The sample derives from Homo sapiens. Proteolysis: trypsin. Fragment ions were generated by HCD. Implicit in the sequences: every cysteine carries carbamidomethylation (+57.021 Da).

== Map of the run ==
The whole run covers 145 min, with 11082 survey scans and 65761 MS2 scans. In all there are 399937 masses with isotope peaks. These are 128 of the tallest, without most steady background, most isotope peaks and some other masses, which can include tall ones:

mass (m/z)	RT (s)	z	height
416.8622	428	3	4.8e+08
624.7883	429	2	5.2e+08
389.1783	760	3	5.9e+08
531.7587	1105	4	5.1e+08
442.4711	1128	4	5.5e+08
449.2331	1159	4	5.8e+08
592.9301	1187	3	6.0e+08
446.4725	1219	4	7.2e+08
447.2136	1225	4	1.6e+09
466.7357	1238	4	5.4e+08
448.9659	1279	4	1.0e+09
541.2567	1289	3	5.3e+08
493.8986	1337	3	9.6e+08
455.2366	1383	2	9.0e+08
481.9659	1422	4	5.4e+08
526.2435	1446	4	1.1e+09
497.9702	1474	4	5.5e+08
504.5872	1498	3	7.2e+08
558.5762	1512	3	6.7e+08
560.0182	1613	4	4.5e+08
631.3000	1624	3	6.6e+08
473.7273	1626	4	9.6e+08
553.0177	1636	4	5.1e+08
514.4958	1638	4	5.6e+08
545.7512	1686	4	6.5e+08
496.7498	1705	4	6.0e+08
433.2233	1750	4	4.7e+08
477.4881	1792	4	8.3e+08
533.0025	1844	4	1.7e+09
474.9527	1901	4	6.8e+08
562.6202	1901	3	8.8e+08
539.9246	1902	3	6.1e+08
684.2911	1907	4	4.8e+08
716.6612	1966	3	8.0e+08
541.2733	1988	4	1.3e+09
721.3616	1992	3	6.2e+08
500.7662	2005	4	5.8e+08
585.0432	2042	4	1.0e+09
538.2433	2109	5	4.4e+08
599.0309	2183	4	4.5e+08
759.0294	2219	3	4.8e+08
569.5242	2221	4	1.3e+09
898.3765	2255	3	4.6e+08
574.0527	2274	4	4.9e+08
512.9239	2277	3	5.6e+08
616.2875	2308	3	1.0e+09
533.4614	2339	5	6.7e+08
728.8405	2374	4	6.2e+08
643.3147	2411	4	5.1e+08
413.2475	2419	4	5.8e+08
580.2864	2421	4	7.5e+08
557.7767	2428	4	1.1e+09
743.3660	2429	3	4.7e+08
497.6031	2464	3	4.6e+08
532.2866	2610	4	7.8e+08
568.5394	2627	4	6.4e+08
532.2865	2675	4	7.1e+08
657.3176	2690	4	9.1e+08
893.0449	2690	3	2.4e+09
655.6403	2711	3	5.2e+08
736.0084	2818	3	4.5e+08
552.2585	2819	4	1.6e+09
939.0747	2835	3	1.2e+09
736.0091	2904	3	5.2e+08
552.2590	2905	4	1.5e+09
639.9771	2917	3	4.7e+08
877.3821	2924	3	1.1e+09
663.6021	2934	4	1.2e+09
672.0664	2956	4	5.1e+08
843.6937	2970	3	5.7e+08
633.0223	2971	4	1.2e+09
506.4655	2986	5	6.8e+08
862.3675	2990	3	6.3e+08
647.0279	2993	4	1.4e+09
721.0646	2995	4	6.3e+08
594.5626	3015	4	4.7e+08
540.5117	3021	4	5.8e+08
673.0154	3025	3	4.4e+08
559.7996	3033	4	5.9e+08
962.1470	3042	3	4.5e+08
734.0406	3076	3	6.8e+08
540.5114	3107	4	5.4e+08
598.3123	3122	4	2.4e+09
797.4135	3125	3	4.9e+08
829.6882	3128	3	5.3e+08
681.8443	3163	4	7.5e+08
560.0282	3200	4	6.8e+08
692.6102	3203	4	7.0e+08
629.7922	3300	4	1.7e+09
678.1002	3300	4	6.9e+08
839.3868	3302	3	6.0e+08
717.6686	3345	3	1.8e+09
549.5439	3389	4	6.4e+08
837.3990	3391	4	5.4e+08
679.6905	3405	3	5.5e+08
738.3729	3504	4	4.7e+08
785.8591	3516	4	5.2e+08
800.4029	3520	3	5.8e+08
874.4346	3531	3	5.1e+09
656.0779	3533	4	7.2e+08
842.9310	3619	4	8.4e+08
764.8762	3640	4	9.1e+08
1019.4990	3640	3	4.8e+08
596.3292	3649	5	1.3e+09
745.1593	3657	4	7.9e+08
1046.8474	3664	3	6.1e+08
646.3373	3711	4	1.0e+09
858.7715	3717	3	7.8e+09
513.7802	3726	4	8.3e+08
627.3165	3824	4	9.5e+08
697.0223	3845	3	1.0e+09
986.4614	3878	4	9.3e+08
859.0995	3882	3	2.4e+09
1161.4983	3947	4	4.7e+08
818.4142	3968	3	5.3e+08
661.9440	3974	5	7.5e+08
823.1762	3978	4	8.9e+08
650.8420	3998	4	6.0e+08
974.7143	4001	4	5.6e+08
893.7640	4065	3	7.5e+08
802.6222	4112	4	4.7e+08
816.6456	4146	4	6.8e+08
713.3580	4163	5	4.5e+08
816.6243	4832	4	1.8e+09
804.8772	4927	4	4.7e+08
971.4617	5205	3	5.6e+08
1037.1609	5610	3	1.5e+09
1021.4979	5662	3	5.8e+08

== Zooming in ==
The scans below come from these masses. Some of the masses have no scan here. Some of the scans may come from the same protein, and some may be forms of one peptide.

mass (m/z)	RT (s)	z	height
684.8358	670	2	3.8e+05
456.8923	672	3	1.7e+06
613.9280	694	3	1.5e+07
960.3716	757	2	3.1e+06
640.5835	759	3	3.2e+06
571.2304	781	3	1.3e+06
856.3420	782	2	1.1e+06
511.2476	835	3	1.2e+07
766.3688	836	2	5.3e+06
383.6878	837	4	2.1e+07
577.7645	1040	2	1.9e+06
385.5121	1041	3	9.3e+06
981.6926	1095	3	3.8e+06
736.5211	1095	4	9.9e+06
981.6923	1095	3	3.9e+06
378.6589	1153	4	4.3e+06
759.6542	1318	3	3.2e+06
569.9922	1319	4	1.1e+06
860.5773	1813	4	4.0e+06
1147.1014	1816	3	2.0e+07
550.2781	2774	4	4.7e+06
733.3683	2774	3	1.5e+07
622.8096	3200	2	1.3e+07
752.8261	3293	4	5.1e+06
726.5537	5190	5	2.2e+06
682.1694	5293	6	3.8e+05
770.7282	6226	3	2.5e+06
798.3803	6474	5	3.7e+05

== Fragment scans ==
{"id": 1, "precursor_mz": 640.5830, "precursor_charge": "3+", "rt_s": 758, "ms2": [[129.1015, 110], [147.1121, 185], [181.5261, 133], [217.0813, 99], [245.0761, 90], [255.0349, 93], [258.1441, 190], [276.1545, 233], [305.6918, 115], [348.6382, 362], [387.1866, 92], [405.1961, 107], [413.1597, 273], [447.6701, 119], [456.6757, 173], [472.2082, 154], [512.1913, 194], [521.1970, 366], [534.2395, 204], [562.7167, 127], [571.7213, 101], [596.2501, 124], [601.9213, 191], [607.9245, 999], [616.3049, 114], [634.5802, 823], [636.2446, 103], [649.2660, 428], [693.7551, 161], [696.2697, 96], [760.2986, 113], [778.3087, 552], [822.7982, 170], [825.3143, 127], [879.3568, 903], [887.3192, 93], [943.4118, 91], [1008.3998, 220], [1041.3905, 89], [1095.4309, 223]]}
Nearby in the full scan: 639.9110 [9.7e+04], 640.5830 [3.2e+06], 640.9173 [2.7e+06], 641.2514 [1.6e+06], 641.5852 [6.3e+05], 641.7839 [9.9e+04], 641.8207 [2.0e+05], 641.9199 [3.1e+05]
Annotation: 129.1015 [y1-H2O], 147.1121 [y1], 217.0813 [int. ES], 245.0761 [int. ED], 258.1441 [y2-H2O], 276.1545 [y2], 348.6382 [b5++], 387.1866 [y3-H2O], 405.1961 [y3], 413.1597 [b6++], 447.6701 [b7-H2O++], 456.6757 [b7++], 472.2082 [b8-H3PO4++], 512.1913 [b8-H2O++], 521.1970 [b8++], 534.2395 [y4], 562.7167 [b9-H2O++], 571.7213 [b9++], 607.9245 [parent-H3PO4+++], 634.5802 [parent-H2O+++], 636.2446 [b10++], 649.2660 [y5], 693.7551 [b11++], 696.2697 [b5], 760.2986 [y6-H2O], 778.3087 [y6], 822.7982 [b13++], 825.3143 [b6], 879.3568 [y7], 887.3192 [b14++], 943.4118 [b8-H3PO4], 1008.3998 [y8], 1041.3905 [b8], 1095.4309 [y9]
Ranking:
1) KRS(+79.97)EDESETEDEEEK [high]

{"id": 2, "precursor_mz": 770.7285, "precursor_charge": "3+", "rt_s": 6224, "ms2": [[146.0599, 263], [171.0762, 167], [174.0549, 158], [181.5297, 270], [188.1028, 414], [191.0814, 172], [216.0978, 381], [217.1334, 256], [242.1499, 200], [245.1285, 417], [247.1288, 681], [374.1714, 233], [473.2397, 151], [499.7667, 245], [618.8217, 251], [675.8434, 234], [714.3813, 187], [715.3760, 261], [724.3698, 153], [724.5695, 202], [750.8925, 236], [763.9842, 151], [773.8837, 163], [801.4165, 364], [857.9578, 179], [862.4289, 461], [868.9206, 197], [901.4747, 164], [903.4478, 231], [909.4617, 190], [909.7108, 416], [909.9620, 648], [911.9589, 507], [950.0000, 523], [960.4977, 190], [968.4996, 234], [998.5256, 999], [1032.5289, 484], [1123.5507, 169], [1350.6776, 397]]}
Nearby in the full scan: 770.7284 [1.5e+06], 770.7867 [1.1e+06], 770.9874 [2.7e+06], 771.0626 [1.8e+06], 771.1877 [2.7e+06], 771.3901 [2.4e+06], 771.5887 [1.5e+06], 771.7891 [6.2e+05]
Annotation: 247.1288 [y2], 374.1714 [int. PFE], 473.2397 [int. PFEV], 618.8217 [b11++], 675.8434 [b12++], 714.3813 [int. PFEVLQ], 724.3698 [b13++], 903.4478 [b16-NH3++], 911.9589 [b16++], 960.4977 [y8], 968.4996 [b17++], 1032.5289 [b18++], 1123.5507 [b10], 1350.6776 [b12]
Ranking:
1) LTRPGSSYFNLNPFEVLQID [fairly high]

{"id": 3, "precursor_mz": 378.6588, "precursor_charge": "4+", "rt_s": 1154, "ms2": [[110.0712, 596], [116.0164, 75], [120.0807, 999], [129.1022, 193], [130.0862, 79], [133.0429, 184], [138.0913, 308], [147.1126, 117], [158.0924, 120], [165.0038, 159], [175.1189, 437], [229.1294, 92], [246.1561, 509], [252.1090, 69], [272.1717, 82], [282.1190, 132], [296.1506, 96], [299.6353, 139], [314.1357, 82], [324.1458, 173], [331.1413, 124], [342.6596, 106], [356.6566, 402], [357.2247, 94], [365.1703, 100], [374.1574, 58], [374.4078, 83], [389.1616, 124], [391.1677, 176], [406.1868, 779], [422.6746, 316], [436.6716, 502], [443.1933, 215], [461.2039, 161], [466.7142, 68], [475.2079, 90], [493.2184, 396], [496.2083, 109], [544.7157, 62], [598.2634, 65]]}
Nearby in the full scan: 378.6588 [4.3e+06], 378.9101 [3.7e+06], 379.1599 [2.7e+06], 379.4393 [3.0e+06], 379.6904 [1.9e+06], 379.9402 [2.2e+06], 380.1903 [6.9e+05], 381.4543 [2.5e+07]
Annotation: 110.0712 [immonium H], 120.0807 [immonium F], 133.0429 [immonium C(cam)], 158.0924 [y1-NH3], 175.1189 [y1], 229.1294 [y2-NH3], 246.1561 [y2], 252.1090 [int. HN], 296.1506 [a2], 299.6353 [b4++], 324.1458 [b2], 356.6566 [b5++], 374.1574 [parent-H2O++++], 374.4078 [parent-H2O++++ iso1], 389.1616 [y3-NH3], 406.1868 [y3], 436.6716 [b6++], 443.1933 [b3-H2O], 461.2039 [b3], 475.2079 [y4-H2O], 493.2184 [y4], 544.7157 [b8-H2O++], 598.2634 [b4]
Ranking:
1) HWHHNCFSCAR [high]

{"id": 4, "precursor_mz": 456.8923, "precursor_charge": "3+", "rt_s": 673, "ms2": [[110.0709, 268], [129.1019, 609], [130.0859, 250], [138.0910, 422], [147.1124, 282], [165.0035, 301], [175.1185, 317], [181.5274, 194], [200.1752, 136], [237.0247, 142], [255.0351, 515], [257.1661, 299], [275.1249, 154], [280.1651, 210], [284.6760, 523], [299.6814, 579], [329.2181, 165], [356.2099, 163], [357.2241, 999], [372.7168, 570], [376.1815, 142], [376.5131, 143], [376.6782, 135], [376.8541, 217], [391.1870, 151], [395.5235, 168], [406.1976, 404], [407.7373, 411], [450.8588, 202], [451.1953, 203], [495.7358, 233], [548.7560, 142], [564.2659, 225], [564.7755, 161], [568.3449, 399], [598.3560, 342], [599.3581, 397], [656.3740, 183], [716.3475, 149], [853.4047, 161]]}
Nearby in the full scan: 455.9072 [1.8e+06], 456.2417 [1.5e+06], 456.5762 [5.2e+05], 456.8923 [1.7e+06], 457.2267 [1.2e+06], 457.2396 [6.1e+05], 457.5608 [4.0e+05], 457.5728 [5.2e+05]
Annotation: 110.0709 [immonium H], 175.1185 [y1], 376.5131 [y8+++], 495.7358 [y7++], 564.2659 [y8++], 716.3475 [y5], 853.4047 [y6]
Ranking:
1) LQHHHFHQER [fairly high]

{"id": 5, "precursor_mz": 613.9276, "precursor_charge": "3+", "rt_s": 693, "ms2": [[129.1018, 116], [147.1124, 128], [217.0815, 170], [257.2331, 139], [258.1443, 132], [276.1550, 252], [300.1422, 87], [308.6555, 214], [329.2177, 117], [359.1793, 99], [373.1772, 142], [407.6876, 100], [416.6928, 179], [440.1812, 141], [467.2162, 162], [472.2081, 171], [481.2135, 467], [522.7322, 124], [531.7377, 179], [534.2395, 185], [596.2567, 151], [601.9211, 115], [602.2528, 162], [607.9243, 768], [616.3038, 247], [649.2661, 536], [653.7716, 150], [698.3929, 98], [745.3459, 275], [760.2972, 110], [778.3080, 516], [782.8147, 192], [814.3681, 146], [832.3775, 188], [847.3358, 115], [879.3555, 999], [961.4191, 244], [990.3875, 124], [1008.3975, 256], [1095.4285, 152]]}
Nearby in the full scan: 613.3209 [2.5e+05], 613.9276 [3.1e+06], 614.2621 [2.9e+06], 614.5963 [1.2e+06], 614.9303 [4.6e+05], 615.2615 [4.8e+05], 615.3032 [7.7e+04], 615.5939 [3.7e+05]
Compared with scan 1, the neutral mass is about 79.97 Da lighter. The peaks in common include that scan's y1, y2, y4, y5, y6, y7, y8 and y9. Shifted by that mass, divided by the ion's charge: that scan's b5 to 616.3038, b5++ to 308.6555, b6 to 745.3459, b6++ to 373.1772, b7++ to 416.6928.
Annotation: 129.1018 [y1-H2O], 147.1124 [y1], 217.0815 [int. SE], 258.1443 [y2-H2O], 276.1550 [y2], 300.1422 [b5-NH3++], 308.6555 [b5++], 373.1772 [b6++], 407.6876 [b7-H2O++], 416.6928 [b7++], 440.1812 [y7++], 472.2081 [b8-H2O++], 481.2135 [b8++], 522.7322 [b9-H2O++], 531.7377 [b9++], 534.2395 [y4], 596.2567 [b10++], 607.9243 [parent-H2O+++], 616.3038 [b5], 649.2661 [y5], 653.7716 [b11++], 745.3459 [b6], 760.2972 [y6-H2O], 778.3080 [y6], 782.8147 [b13++], 814.3681 [b7-H2O], 832.3775 [b7], 847.3358 [b14++], 879.3555 [y7], 961.4191 [b8], 990.3875 [y8-H2O], 1008.3975 [y8], 1095.4285 [y9]
Ranking:
1) KRSEDESETEDEEEK [high]

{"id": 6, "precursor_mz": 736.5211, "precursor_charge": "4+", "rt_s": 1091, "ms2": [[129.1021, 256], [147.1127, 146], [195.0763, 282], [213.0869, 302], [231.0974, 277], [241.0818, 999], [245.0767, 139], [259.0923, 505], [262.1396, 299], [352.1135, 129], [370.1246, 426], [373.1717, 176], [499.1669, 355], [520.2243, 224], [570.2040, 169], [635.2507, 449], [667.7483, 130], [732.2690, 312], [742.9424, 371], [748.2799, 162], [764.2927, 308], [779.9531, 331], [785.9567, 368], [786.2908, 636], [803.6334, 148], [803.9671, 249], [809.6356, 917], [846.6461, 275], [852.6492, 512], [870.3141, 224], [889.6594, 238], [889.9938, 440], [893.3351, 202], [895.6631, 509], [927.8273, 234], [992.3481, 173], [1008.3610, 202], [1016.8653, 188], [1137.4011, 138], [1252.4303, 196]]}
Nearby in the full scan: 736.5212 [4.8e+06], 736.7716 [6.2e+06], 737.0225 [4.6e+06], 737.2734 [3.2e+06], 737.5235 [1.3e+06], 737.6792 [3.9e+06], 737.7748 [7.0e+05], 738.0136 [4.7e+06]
Annotation: 129.1021 [y1-H2O], 147.1127 [y1], 231.0974 [a2], 241.0818 [b2-H2O], 245.0767 [int. ED], 259.0923 [b2], 262.1396 [y2], 370.1246 [b3-H2O], 373.1717 [y3-H2O], 499.1669 [b4-H2O], 520.2243 [y4], 570.2040 [b5-H2O], 635.2507 [y5], 732.2690 [parent-NH3++++], 742.9424 [y18+++], 748.2799 [y12++], 764.2927 [y6], 785.9567 [y19+++], 786.2908 [y19+++ iso1], 809.6356 [y20+++], 852.6492 [y21+++], 870.3141 [y14++], 893.3351 [y7], 895.6631 [y22+++], 927.8273 [y15++], 992.3481 [y16++], 1008.3610 [y8], 1016.8653 [b17-H2O++], 1137.4011 [y9], 1252.4303 [y10]
Ranking:
1) EEEEAEDKEDDEDKDEDEEDEEDK [high]

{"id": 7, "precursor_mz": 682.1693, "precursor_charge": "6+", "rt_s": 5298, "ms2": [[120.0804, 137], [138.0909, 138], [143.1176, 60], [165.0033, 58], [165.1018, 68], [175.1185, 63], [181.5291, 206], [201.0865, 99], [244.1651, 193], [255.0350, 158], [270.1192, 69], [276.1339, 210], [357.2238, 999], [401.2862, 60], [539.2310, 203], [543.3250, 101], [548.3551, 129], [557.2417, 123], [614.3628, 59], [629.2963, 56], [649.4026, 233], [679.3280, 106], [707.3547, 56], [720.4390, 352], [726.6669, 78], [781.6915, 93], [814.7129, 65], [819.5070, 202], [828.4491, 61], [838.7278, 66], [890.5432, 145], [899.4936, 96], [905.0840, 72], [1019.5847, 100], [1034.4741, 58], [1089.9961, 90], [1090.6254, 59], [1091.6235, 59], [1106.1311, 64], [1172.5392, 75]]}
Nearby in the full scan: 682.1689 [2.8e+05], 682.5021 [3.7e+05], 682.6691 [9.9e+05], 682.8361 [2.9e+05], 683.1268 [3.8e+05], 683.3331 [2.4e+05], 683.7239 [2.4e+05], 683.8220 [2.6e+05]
Annotation: no assignments
Ranking: no peptide assigned

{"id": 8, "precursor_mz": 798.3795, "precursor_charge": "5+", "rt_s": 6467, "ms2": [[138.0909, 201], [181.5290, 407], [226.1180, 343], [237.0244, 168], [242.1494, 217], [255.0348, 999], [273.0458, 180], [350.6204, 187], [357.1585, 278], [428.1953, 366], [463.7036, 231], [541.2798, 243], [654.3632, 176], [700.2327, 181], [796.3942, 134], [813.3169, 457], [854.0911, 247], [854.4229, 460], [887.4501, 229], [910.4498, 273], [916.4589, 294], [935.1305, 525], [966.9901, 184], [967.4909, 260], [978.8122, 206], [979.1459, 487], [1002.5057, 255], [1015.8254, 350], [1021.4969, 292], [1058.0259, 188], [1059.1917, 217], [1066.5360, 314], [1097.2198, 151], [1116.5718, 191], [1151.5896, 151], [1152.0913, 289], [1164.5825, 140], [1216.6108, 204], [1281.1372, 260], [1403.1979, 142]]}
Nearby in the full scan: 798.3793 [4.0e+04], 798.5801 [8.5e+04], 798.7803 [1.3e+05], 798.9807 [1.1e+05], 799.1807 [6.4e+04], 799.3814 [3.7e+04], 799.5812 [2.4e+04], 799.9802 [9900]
Annotation: 796.3942 [y13++], 854.0911 [y22+++], 854.4229 [y22+++ iso1], 910.4498 [y15++], 966.9901 [y16++], 967.4909 [y16++ iso1], 1002.5057 [y17++], 1058.0259 [y18-NH3++], 1066.5360 [y18++], 1151.5896 [y20++], 1152.0913 [y20++ iso1]
Ranking:
1) DRKMALIQM(+15.99)GS(+79.97)VEEAVQALIDLHNHDLGENHHLR isolated at M+2 [very low]
2) DRKM(+15.99)ALIQMGS(+79.97)VEEAVQALIDLHNHDLGENHHLR isolated at M+2 [very low]
3) DRKM(+15.99)ALIQ(+0.98)MGS(+79.97)VEEAVQALIDLHNHDLGENHHLR isolated at M+1 [very low]
4) DRKM(+15.99)ALIQMGS(+79.97)VEEAVQ(+0.98)ALIDLHNHDLGENHHLR isolated at M+1 [very low]

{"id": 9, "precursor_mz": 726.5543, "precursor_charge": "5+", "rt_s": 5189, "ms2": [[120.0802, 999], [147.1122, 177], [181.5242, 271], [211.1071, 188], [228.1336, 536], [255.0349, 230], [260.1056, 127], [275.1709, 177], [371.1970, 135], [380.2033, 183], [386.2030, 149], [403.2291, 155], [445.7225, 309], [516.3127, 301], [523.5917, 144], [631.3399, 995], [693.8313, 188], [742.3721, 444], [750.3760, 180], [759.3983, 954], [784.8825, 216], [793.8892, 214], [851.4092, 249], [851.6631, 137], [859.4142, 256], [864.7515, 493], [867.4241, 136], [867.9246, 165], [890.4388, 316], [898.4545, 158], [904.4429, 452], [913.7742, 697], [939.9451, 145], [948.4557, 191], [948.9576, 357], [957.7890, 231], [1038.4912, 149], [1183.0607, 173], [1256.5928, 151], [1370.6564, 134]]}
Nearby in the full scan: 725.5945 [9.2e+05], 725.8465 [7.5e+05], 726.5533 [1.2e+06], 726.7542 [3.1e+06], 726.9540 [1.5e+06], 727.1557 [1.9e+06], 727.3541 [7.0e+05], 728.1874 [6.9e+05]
Annotation: 120.0802 [immonium F], 147.1122 [y1], 211.1071 [b2-NH3], 228.1336 [b2], 260.1056 [int. MQ], 275.1709 [y2], 371.1970 [y6-H2O++], 380.2033 [y6++], 386.2030 [y3-NH3], 403.2291 [y3], 445.7225 [y7++], 516.3127 [y4], 631.3399 [y5], 693.8313 [b13++], 742.3721 [y6-NH3], 750.3760 [b14++], 759.3983 [y6], 784.8825 [b15-H2O++], 793.8892 [b15++], 864.7515 [b24+++], 867.4241 [b16++], 867.9246 [b16++ iso1], 890.4388 [y7], 913.7742 [b25+++], 939.9451 [y16-NH3++], 948.4557 [y16++], 948.9576 [y16++ iso1], 1038.4912 [b28+++]
Ranking:
1) VQGSCEGAHPHLLLSFPYGHLSFGFMQDLQQK [fairly high]

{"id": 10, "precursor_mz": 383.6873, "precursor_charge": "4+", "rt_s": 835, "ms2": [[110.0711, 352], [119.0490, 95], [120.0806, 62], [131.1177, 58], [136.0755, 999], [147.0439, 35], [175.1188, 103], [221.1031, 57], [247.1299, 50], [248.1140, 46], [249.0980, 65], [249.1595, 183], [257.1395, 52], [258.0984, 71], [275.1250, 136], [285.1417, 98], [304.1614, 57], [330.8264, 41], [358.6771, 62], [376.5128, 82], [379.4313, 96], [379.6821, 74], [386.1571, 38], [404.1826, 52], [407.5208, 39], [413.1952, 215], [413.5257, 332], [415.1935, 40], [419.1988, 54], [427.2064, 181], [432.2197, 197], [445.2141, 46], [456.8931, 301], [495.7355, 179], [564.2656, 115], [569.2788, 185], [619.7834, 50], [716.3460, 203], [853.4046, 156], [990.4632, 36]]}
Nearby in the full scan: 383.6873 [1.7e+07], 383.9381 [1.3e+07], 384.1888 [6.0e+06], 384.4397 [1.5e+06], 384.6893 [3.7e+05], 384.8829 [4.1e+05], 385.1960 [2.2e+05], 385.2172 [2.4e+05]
Relative to scan 4, the neutral mass is about 163.07 Da heavier. Shared peaks include scan 4's y1, y5, y6, y7++, y8++ and y8+++.
Annotation: 110.0711 [immonium H], 120.0806 [immonium F], 136.0755 [immonium Y], 175.1188 [y1], 247.1299 [int. HH-CO], 249.1595 [a2], 275.1250 [int. HH], 285.1417 [y4++], 304.1614 [y2], 330.8264 [y7+++], 358.6771 [y5++], 376.5128 [y8+++], 379.4313 [parent-NH3++++], 379.6821 [parent-NH3++++ iso1], 413.1952 [int. FHQ], 415.1935 [y3-NH3], 419.1988 [y9+++], 427.2064 [y6++], 432.2197 [y3], 456.8931 [y10+++], 495.7355 [y7++], 564.2656 [y8++], 569.2788 [y4], 619.7834 [y9-NH3++], 716.3460 [y5], 853.4046 [y6], 990.4632 [y7]
Ranking:
1) YLQHHHFHQER [high]

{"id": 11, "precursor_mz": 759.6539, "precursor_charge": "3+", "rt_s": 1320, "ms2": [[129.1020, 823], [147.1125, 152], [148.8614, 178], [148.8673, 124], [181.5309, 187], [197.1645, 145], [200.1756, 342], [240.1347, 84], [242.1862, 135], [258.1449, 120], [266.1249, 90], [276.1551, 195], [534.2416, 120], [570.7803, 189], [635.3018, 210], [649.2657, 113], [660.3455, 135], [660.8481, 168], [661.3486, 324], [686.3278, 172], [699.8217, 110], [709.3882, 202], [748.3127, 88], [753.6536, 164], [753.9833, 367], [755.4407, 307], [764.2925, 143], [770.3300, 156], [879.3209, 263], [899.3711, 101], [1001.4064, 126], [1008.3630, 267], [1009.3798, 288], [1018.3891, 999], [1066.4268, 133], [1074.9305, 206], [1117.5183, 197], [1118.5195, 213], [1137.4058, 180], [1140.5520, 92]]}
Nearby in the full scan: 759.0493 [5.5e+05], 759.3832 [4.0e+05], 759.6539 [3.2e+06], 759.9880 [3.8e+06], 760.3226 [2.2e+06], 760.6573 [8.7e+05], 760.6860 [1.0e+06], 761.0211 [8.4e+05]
Annotation: 129.1020 [y1-H2O], 147.1125 [y1], 242.1862 [b2], 258.1449 [y2-H2O], 276.1551 [y2], 534.2416 [y4], 570.7803 [b9++], 635.3018 [b10++], 649.2657 [y5], 699.8217 [b11++], 753.6536 [parent-H2O+++], 753.9833 [parent-NH3+++], 764.2925 [y6], 770.3300 [int. PREEEE], 879.3209 [y7], 1001.4064 [b16++], 1008.3630 [y8], 1009.3798 [y16-H2O++], 1018.3891 [y16++], 1066.4268 [y17-NH3++], 1074.9305 [y17++], 1137.4058 [y9], 1140.5520 [b9]
Ranking:
1) KLPREEEEEEEDDDEEEK [high]

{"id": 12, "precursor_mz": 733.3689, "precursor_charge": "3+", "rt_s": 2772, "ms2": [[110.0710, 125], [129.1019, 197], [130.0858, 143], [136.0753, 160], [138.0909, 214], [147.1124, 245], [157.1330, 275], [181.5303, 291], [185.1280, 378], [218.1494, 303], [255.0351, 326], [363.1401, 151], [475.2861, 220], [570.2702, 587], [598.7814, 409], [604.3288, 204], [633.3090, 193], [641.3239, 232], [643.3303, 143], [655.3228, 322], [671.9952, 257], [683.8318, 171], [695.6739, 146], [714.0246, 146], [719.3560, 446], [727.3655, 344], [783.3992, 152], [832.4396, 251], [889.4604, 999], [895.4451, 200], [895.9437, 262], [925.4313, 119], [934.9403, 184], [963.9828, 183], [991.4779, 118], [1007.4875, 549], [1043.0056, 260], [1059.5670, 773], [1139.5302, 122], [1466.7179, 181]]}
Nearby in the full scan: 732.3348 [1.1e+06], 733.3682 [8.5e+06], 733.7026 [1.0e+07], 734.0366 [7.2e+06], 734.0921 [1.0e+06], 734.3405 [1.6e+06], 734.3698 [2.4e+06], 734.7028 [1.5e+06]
Annotation: 129.1019 [y1-H2O], 130.0858 [y1-NH3], 136.0753 [immonium Y], 147.1124 [y1], 570.2702 [b10++], 598.7814 [b11++], 655.3228 [b12++], 683.8318 [b13++], 695.6739 [y20+++], 719.3560 [y7], 727.3655 [parent-H2O+++], 832.4396 [y8], 889.4604 [y9], 1043.0056 [y20++], 1059.5670 [y11], 1139.5302 [b10]
Ranking:
1) LQRTSSYSTDGLGLGGESLEK [fairly high]

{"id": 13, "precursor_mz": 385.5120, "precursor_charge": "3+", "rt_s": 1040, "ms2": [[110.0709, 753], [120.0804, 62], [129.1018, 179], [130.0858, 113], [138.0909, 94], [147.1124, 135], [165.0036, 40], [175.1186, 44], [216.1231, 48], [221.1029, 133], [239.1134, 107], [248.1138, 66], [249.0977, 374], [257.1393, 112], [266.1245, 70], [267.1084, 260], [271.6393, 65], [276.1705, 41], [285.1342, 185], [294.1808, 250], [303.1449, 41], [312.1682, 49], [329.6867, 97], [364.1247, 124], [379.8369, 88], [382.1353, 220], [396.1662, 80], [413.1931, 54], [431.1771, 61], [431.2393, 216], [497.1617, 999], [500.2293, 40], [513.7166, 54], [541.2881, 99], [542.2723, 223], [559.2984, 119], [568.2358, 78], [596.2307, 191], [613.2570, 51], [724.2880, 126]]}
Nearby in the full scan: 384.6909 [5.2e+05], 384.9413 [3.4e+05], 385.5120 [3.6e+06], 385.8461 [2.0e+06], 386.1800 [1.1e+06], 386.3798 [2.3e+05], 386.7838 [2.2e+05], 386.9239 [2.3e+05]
Annotation: 110.0709 [immonium H], 120.0804 [immonium F], 129.1018 [y1-H2O], 130.0858 [y1-NH3], 147.1124 [y1], 216.1231 [y3++], 239.1134 [a2], 249.0977 [b2-H2O], 257.1393 [int. HF-CO], 266.1245 [int. QH], 267.1084 [b2], 271.6393 [y4-NH3++], 276.1705 [y2-H2O], 285.1342 [int. HF], 294.1808 [y2], 329.6867 [y5++], 364.1247 [b3-H2O], 379.8369 [parent-NH3+++], 382.1353 [b3], 413.1931 [int. QHF], 431.1771 [b7++], 431.2393 [y3], 497.1617 [b4], 500.2293 [y8-H2O++], 541.2881 [y4-H2O], 542.2723 [y4-NH3], 559.2984 [y4], 568.2358 [a5], 596.2307 [b5], 724.2880 [b6]
Ranking:
1) HEDDVQHFK [high]

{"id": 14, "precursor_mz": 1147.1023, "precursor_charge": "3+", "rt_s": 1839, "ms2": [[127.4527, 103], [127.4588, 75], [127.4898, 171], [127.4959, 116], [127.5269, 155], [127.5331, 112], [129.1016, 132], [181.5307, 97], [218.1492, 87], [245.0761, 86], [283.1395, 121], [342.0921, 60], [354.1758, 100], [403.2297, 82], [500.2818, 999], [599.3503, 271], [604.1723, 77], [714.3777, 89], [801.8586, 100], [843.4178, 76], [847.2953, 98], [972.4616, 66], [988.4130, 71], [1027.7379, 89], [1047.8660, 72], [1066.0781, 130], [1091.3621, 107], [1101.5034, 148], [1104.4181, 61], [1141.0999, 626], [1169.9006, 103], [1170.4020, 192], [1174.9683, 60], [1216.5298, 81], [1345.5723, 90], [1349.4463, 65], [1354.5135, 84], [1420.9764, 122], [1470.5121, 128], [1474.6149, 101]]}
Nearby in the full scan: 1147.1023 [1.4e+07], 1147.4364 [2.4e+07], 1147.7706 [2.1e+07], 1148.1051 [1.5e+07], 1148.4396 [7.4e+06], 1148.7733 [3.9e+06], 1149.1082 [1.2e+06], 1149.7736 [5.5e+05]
Annotation: 129.1016 [y1-H2O], 218.1492 [y2], 245.0761 [b2], 283.1395 [int. PGQ], 342.0921 [b3-H2O], 354.1758 [int. PGQA], 403.2297 [y4], 500.2818 [y5], 599.3503 [y6], 604.1723 [b5], 714.3777 [y7], 801.8586 [y14++], 843.4178 [y8], 847.2953 [b7], 972.4616 [y9], 988.4130 [y17++], 1047.8660 [b17++], 1091.3621 [b9], 1101.5034 [y10], 1141.0999 [parent-H2O+++], 1169.9006 [b19++], 1170.4020 [b19++ iso1], 1174.9683 [y20++], 1216.5298 [y11], 1345.5723 [y12], 1349.4463 [b11], 1354.5135 [y23++], 1420.9764 [b23++], 1470.5121 [b24++], 1474.6149 [y13]
Ranking:
1) EDDEDKDEDEEDEEDKEEDEEEDVPGQAK [high]

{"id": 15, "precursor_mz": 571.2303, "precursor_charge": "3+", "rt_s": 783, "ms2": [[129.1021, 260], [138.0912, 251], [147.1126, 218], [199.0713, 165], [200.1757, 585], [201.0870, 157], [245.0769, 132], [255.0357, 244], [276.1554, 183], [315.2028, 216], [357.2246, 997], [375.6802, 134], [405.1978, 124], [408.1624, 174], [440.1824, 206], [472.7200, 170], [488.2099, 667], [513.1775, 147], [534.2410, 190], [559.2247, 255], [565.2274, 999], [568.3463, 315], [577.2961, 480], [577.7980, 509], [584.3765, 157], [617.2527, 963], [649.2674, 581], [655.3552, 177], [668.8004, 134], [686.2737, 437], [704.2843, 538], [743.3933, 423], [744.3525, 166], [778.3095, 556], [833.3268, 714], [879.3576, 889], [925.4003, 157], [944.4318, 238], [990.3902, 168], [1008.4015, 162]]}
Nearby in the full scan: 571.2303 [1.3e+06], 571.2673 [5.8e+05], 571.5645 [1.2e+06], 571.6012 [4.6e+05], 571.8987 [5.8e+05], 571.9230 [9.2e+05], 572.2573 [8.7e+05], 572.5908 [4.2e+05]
Relative to scan 5, the neutral mass is about 128.09 Da lighter. Shared peaks include that scan's y1, y2, y4, y5, y6, y7, y7++ and y8. Moved by the same mass: that scan's b5 to 488.2099 (b4 here), b6 to 617.2527 (b5 here), b7 to 704.2843 (b6 here), b8 to 833.3268 (b7 here).
Annotation: 129.1021 [y1-H2O], 147.1126 [y1], 245.0769 [int. ED], 276.1554 [y2], 405.1978 [y3], 408.1624 [b7-H2O++], 440.1824 [y7++], 488.2099 [b4], 534.2410 [y4], 565.2274 [parent-H2O+++], 617.2527 [b5], 649.2674 [y5], 686.2737 [b6-H2O], 704.2843 [b6], 778.3095 [y6], 833.3268 [b7], 879.3576 [y7], 990.3902 [y8-H2O], 1008.4015 [y8]
Ranking:
1) RSEDESETEDEEEK [high]

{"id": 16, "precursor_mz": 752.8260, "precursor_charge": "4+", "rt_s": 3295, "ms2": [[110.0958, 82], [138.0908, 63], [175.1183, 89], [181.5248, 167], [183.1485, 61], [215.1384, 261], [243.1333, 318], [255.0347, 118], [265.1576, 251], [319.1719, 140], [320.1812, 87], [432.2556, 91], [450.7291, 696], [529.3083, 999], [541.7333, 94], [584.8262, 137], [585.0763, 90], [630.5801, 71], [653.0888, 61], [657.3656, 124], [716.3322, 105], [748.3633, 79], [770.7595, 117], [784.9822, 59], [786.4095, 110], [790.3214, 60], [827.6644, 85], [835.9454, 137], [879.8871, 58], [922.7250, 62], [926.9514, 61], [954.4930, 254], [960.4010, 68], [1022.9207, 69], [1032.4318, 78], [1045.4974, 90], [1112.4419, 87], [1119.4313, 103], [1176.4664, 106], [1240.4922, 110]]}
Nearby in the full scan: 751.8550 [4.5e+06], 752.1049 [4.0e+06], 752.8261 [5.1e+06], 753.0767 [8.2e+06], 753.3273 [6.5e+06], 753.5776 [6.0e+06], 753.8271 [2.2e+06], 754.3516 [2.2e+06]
Annotation: 175.1183 [y1], 215.1384 [a2], 243.1333 [b2], 265.1576 [y5++], 319.1719 [y3], 320.1812 [y6-H2O++], 432.2556 [y4], 529.3083 [y5], 657.3656 [y6], 786.4095 [y7], 879.8871 [b14++], 922.7250 [y23+++], 960.4010 [y16-NH3++], 1022.9207 [b17-H2O++], 1176.4664 [b19++], 1240.4922 [b20++]
Ranking:
1) LEYGGQTWHEHCFLCSGCEQPLGSR [fairly high]

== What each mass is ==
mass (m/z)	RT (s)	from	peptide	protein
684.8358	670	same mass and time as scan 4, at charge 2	LQHHHFHQER	GRAP2
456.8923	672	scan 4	LQHHHFHQER	GRAP2
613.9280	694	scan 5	KRSEDESETEDEEEK	MCM3
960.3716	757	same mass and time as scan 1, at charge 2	KRS(+79.97)EDESETEDEEEK	MCM3
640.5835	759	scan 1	KRS(+79.97)EDESETEDEEEK	MCM3
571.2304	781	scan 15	RSEDESETEDEEEK	MCM3
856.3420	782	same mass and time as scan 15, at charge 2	RSEDESETEDEEEK	MCM3
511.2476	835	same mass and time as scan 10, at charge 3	YLQHHHFHQER	GRAP2
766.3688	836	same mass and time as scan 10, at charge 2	YLQHHHFHQER	GRAP2
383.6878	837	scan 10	YLQHHHFHQER	GRAP2
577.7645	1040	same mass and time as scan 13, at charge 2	HEDDVQHFK	GRAP2
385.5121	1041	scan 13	HEDDVQHFK	GRAP2
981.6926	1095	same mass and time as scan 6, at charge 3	EEEEAEDKEDDEDKDEDEEDEEDK	CALR
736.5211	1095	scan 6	EEEEAEDKEDDEDKDEDEEDEEDK	CALR
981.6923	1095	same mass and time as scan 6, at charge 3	EEEEAEDKEDDEDKDEDEEDEEDK	CALR
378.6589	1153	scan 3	HWHHNCFSCAR	FHL3
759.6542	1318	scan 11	KLPREEEEEEEDDDEEEK	PPM1F
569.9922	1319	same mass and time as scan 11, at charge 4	KLPREEEEEEEDDDEEEK	PPM1F
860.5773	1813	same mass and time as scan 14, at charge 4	EDDEDKDEDEEDEEDKEEDEEEDVPGQAK	CALR
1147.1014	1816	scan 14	EDDEDKDEDEEDEEDKEEDEEEDVPGQAK	CALR
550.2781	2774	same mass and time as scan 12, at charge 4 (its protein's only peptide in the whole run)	LQRTSSYSTDGLGLGGESLEK	PLEKHH1 (rests on one peptide)
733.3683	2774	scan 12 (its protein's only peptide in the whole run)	LQRTSSYSTDGLGLGGESLEK	PLEKHH1 (rests on one peptide)
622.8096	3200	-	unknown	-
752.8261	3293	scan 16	LEYGGQTWHEHCFLCSGCEQPLGSR	FHL3
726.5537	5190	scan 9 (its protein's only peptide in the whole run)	VQGSCEGAHPHLLLSFPYGHLSFGFMQDLQQK	CD68 (rests on one peptide)
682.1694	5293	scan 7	unknown	-
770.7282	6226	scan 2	LTRPGSSYFNLNPFEVLQID	DNAJC8
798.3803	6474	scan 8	DRKMALIQM(+15.99)GS(+79.97)VEEAVQALIDLHNHDLGENHHLR isolated at M+2 (only a guess)	PTBP1, if the peptide is right

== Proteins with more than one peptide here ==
- Scans 1, 5 and 15: 2 peptides of DNA replication licensing factor MCM3 (MCM3, P25205). These scans cover residues 666-680 of its 808 residues.
- Scans 3 and 16: 2 peptides of Four and a half LIM domains protein 3 (FHL3, Q13643). These scans cover residues 115-139 and 243-253 of its 280 residues.
- Scans 4, 10 and 13: 3 peptides of GRB2-related adapter protein 2 (GRAP2, O75791). These scans cover residues 98-106 and 222-232 of its 330 residues.
- Scans 6 and 14: 2 peptides of Calreticulin (CALR, P27797). These scans cover residues 378-414 of its 417 residues.